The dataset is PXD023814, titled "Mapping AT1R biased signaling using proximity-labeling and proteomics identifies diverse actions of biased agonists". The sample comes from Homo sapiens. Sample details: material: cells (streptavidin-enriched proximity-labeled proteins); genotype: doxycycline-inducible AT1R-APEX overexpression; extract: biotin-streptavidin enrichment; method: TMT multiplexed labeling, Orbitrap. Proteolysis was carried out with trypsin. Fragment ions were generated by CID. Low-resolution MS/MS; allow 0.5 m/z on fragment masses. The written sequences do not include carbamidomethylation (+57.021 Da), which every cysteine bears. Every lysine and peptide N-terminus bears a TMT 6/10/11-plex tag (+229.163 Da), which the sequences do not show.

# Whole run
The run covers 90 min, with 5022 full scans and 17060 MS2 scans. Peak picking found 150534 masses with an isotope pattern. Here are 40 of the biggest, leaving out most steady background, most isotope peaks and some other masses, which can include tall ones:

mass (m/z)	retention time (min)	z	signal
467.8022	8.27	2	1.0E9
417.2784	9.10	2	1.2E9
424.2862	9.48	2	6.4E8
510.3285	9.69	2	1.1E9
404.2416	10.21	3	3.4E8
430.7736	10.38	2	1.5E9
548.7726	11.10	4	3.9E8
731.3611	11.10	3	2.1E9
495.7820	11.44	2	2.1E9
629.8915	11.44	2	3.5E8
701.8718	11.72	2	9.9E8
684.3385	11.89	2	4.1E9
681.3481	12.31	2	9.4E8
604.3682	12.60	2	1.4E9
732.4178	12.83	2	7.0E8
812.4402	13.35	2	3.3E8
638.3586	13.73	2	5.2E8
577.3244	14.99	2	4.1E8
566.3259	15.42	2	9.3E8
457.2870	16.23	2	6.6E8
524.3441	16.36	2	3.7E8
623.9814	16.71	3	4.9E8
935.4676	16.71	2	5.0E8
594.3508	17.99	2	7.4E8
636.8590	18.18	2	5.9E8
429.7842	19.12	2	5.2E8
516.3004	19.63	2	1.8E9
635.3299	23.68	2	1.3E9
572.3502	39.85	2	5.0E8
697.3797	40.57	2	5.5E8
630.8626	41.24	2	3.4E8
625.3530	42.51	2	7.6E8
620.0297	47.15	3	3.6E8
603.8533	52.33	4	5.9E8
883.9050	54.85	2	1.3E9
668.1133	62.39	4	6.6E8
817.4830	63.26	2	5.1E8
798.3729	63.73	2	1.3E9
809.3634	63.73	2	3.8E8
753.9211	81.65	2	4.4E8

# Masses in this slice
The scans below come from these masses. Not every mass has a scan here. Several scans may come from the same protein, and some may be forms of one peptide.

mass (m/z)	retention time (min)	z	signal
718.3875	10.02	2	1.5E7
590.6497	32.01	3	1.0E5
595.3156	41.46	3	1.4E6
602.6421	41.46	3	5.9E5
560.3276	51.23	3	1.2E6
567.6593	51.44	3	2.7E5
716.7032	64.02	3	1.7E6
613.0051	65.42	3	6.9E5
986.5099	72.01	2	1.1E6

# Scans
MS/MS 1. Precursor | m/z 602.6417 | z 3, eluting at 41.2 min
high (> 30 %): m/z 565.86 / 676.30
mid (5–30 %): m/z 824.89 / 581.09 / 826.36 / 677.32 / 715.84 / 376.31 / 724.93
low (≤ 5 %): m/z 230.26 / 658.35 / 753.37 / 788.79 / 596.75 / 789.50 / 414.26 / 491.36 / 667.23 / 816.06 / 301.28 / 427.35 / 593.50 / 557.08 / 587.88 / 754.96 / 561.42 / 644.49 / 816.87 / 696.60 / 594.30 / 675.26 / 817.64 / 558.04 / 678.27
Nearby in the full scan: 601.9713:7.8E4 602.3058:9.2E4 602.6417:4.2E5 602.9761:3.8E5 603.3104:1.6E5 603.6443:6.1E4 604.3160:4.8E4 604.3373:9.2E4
Proposed sequence: ALFDYNPNEDK with a sodium ion in place of a proton (+21.982 Da) (unlocalised)
Confidence: high, 90%
Other candidates: none
Source protein: MAGUK p55 subfamily member 7 (MPP7, Q5T2T1)
Peak annotations: 376.31 y1, 565.86 y7++, 753.37 y10++, 676.30 b4, 715.84 b10++, 596.75 p-H2O+++, 677.32 b4 iso1

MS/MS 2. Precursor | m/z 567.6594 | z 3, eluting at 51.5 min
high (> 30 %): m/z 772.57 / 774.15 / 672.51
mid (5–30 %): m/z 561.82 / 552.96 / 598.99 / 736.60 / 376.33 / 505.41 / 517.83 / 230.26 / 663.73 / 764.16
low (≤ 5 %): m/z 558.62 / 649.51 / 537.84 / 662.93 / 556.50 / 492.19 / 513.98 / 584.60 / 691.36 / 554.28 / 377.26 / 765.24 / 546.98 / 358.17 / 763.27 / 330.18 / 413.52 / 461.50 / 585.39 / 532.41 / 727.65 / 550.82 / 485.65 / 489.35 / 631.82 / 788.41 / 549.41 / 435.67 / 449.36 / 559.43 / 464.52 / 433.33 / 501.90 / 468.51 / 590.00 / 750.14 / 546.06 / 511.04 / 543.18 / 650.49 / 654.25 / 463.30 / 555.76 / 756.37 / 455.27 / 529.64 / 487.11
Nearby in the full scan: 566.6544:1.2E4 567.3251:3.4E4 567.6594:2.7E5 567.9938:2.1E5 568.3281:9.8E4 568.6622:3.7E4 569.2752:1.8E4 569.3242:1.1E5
Proposed sequence: QFGIVTIGEEK and a sodium ion in place of a proton (+21.982 Da), position not fixed by the fragments
Confidence: very low, 35%
Other candidates: none
Source protein: Neuronal membrane glycoprotein M6-a (GPM6A, P51674), if the peptide is right
Peak annotations: 376.33 y1, 513.98 y7++, 672.51 y10++, 358.17 b1, 598.99 y9++ or b9++, 377.26 y1 iso1

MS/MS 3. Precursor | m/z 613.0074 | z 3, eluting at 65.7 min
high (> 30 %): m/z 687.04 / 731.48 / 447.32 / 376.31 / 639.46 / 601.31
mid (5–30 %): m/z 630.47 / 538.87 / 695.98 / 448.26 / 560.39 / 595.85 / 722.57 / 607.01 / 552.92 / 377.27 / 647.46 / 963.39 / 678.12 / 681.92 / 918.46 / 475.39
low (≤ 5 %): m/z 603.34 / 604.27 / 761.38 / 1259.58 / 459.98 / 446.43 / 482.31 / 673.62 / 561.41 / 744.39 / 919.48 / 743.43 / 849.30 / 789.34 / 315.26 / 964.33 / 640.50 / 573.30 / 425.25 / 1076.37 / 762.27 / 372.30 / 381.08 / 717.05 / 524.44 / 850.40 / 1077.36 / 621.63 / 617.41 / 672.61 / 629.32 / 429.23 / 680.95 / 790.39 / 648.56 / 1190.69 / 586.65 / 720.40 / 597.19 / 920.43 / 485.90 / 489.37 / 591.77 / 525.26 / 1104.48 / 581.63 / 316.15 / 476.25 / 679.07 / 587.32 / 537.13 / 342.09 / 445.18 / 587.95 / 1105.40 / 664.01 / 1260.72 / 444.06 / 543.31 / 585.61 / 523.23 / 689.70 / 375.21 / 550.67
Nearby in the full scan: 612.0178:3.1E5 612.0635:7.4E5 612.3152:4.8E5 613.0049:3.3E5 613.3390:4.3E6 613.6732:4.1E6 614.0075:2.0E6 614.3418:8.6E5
Proposed sequence: FDDLENLNSLAK
Confidence: very high, 99%
Other candidates: none
Source protein: InaD-like protein (PATJ, Q8NI35)
Peak annotations: 376.31 y1, 447.32 y2, 560.39 y3, 647.46 y4, 761.38 y5, 673.62 y10++, 849.30 b5, 963.39 b6, 482.31 b6++, 538.87 b7++, 595.85 b8++, 639.46 b9++, 695.98 b10++, 743.43 y5-H2O, 1259.58 b9-H2O, 687.04 b10-H2O++, 630.47 b9-H2O++ or y4-NH3, 722.57 b11-H2O++ or y11-NH3++, 448.26 y2 iso1, 561.41 y3 iso1, 648.56 y4 iso1, 762.27 y5 iso1, 964.33 b6 iso1, 1260.72 b9-H2O iso1

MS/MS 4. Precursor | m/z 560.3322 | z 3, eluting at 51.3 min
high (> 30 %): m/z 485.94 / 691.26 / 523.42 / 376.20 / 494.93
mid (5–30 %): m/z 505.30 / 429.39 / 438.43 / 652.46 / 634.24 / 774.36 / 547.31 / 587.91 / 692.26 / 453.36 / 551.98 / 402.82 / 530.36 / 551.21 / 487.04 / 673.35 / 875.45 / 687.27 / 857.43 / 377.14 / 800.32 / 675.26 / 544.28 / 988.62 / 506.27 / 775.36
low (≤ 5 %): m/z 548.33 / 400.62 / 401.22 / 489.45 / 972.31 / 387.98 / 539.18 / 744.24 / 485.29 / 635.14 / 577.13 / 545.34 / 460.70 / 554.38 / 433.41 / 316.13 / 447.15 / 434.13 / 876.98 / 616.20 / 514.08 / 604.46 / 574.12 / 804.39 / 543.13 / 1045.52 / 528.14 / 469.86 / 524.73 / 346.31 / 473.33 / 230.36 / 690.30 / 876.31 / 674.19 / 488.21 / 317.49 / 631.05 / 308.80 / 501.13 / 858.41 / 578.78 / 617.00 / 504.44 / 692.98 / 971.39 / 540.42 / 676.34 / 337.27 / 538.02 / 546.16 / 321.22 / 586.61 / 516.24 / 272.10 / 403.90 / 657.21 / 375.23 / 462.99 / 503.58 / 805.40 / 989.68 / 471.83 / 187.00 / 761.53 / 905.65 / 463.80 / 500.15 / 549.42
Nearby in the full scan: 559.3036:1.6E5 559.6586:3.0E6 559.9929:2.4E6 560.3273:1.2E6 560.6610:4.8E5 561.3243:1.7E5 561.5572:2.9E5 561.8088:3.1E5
Proposed sequence: QFGIVTIGEEK
Confidence: very high, 99%
Other candidates: none
Source protein: Neuronal membrane glycoprotein M6-a (GPM6A, P51674)
Peak annotations: 376.20 y1, 505.30 y2, 634.24 y3, 691.26 y4, 804.39 y5, 402.82 y5++, 453.36 y6++, 675.26 b4, 774.36 b5, 875.45 b6, 438.43 b6++, 988.62 b7, 494.93 b7++, 1045.52 b8, 523.42 b8++, 673.35 y4-H2O, 544.28 b3-H2O, 857.43 b6-H2O, 429.39 b6-H2O++, 485.94 b7-H2O++, 587.91 y9++ or b9++, 652.46 b10++ or y10-H2O++, 377.14 y1 iso1, 506.27 y2 iso1, 635.14 y3 iso1, 674.19 y4-H2O iso1, 676.34 b4 iso1, 692.26 y4 iso1, 775.36 b5 iso1, 805.40 y5 iso1, 876.31 b6 iso1, 989.68 b7 iso1

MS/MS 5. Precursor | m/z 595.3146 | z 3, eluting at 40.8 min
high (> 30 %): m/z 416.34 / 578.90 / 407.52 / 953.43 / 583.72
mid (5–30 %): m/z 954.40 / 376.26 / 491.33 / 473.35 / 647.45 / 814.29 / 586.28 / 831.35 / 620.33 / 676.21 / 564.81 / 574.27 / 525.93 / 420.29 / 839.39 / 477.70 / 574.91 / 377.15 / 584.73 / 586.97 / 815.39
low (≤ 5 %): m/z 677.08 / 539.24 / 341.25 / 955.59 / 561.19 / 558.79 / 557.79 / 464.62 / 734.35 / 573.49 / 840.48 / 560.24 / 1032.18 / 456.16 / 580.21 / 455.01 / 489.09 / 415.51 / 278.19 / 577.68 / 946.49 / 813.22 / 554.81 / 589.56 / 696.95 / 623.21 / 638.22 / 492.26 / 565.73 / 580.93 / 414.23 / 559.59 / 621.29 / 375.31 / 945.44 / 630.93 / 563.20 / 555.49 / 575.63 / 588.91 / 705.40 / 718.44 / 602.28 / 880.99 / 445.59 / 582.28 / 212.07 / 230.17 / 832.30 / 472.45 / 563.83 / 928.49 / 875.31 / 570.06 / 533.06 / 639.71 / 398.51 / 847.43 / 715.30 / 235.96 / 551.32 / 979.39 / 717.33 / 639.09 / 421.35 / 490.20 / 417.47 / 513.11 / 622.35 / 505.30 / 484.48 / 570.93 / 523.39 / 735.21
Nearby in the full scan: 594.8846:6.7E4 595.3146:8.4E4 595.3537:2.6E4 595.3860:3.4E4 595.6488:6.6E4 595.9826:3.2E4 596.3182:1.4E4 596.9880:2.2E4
Against scan 1, the neutral mass is about 21.98 Da lighter. The peaks in common include scan 1's b4 and y1. Shifted by that mass, divided by the ion's charge: that scan's y7++ to 554.81.
Proposed sequence: ALFDYNPNEDK
Confidence: very high, 99%
Other candidates: none
Source protein: MAGUK p55 subfamily member 7 (MPP7, Q5T2T1)
Peak annotations: 376.26 y1, 491.33 y2, 620.33 y3, 734.35 y4, 831.35 y5, 416.34 y5++, 945.44 y6, 473.35 y6++, 554.81 y7++, 414.23 b2, 676.21 b4, 839.39 b5, 953.43 b6, 647.45 b9++, 602.28 y3-H2O, 814.29 y5-NH3, 574.27 b8-H2O++ or b8-NH3++, 377.15 y1 iso1, 492.26 y2 iso1, 621.29 y3 iso1, 677.08 b4 iso1, 735.21 y4 iso1, 815.39 y5-NH3 iso1, 832.30 y5 iso1, 840.48 b5 iso1, 954.40 b6 iso1

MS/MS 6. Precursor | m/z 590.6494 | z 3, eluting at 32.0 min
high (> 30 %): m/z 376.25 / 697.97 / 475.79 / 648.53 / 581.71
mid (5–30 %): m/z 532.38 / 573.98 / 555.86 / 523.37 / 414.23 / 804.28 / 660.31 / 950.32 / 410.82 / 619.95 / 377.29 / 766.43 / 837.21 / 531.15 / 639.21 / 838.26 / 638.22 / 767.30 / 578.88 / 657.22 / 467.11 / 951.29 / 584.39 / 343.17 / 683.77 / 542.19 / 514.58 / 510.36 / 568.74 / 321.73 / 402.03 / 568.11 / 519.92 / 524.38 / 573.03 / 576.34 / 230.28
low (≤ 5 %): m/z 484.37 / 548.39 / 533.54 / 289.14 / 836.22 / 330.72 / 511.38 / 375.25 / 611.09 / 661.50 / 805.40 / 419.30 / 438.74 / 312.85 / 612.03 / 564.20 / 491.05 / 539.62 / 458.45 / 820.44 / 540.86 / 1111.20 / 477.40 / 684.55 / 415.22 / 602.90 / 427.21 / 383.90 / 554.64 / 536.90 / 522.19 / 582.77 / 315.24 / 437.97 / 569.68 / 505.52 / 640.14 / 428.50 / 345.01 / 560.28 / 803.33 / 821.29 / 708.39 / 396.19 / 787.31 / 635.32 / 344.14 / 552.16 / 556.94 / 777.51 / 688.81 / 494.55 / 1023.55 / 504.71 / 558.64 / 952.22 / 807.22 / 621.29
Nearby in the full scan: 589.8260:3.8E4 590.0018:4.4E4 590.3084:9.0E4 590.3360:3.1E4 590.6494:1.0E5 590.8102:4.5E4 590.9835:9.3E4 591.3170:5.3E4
Proposed sequence: YMSPELCQGVK
Confidence: very high, 99%
Other candidates: none
Source protein: Serine/threonine-protein kinase Nek9 (NEK9, Q8TD19)
Peak annotations: 376.25 y1, 532.38 y3, 660.31 y4, 820.44 y5, 410.82 y5++, 708.39 b4, 837.21 b5, 950.32 b6, 475.79 b6++, 555.86 b7++, 619.95 b8++, 648.53 b9++, 697.97 b10++, 639.21 b9-H2O++, 467.11 y6++ or b6-H2O++, 377.29 y1 iso1, 533.54 y3 iso1, 661.50 y4 iso1, 951.29 b6 iso1

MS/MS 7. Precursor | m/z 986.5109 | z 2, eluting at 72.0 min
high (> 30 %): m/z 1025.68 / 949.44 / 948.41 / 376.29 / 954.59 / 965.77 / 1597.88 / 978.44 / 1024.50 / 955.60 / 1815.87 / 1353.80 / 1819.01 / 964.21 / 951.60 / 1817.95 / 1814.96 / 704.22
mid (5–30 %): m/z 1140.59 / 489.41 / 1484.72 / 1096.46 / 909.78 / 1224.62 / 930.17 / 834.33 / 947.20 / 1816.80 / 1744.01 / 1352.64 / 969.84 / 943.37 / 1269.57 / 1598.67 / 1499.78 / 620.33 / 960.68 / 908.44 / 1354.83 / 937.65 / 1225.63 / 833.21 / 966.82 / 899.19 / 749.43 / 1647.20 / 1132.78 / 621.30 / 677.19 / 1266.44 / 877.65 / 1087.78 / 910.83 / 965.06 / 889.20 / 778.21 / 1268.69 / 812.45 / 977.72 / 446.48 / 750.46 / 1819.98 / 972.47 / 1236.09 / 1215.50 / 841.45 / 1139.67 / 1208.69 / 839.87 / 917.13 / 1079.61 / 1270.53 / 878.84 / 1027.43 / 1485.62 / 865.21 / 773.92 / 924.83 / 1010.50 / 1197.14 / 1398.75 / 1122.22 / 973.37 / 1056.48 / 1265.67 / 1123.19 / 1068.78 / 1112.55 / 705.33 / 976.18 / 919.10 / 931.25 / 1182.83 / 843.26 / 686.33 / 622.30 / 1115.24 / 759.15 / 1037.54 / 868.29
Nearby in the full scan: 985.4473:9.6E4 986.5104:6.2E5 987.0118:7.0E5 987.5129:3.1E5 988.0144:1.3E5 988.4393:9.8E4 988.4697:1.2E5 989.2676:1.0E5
Proposed sequence: PFTEEDFQEMIK
Confidence: very high, 99%
Other candidates: none
Source protein: MAGUK p55 subfamily member 7 (MPP7, Q5T2T1)
Peak annotations: 376.29 y1, 489.41 y2, 620.33 y3, 749.43 y4, 877.65 y5, 1024.50 y6, 1139.67 y7, 1268.69 y8, 704.22 b4, 833.21 b5, 948.41 b6, 1352.64 b9, 686.33 b4-H2O, 977.72 p-H2O++, 978.44 p-NH3++, 705.33 b4 iso1

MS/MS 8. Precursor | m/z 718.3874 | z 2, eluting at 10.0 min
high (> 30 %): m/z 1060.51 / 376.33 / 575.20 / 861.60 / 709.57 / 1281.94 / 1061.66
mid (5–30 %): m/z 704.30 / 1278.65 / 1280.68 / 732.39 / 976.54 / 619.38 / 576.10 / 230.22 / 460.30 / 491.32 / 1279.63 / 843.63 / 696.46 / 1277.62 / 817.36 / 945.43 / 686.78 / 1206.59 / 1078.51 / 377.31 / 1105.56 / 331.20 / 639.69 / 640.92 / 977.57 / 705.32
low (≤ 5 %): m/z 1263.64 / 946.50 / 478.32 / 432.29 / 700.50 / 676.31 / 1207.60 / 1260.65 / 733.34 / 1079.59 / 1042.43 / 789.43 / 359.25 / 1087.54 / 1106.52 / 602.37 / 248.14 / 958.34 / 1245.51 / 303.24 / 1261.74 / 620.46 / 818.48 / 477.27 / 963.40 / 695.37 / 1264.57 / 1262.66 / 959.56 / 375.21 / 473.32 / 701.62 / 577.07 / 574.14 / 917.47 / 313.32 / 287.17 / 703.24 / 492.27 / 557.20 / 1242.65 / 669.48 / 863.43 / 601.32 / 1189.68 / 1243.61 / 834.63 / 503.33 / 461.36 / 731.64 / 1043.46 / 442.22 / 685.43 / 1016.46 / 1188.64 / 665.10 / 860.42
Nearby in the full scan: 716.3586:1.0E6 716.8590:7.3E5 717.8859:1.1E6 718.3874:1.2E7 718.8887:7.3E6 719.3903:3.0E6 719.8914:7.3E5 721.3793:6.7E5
Proposed sequence: TEDELQDK
Confidence: very high, 99%
Other candidates: none
Source protein: Beta-casein (CSN2, P02666, Bos taurus), a common contaminant
Peak annotations: 376.33 y1, 491.32 y2, 619.38 y3, 732.39 y4, 861.60 y5, 976.54 y6, 1105.56 y7, 331.20 b1, 460.30 b2, 575.20 b3, 704.30 b4, 817.36 b5, 945.43 b6, 1060.51 b7, 359.25 y1-NH3, 602.37 y3-NH3, 1087.54 y7-H2O, 1042.43 b7-H2O, 303.24 a1, 432.29 a2, 676.31 a4, 789.43 a5, 709.57 p-H2O++, 377.31 y1 iso1, 461.36 b2 iso1, 492.27 y2 iso1, 576.10 b3 iso1, 620.46 y3 iso1, 705.32 b4 iso1, 733.34 y4 iso1, 818.48 b5 iso1, 946.50 b6 iso1, 977.57 y6 iso1, 1061.66 b7 iso1, 1106.52 y7 iso1

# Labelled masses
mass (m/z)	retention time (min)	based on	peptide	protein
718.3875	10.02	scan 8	TEDELQDK	CSN2 of Bos taurus, a contaminant
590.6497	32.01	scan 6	YMSPELCQGVK	NEK9
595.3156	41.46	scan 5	ALFDYNPNEDK	MPP7
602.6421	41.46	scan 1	ALFDYNPNEDK and a sodium ion in place of a proton (+21.982 Da), position not fixed by the fragments	MPP7
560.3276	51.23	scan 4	QFGIVTIGEEK	GPM6A
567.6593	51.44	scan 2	QFGIVTIGEEK with a sodium ion in place of a proton (+21.982 Da) (unlocalised) (only a guess)	GPM6A, if the peptide is right
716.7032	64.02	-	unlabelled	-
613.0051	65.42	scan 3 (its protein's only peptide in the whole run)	FDDLENLNSLAK	PATJ (rests on one peptide)
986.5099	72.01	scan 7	PFTEEDFQEMIK	MPP7

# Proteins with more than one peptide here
- Scans 1, 5 and 7: 2 peptides of MAGUK p55 subfamily member 7 (MPP7, Q5T2T1). These scans cover residues 235-245 and 515-526 of its 576 residues.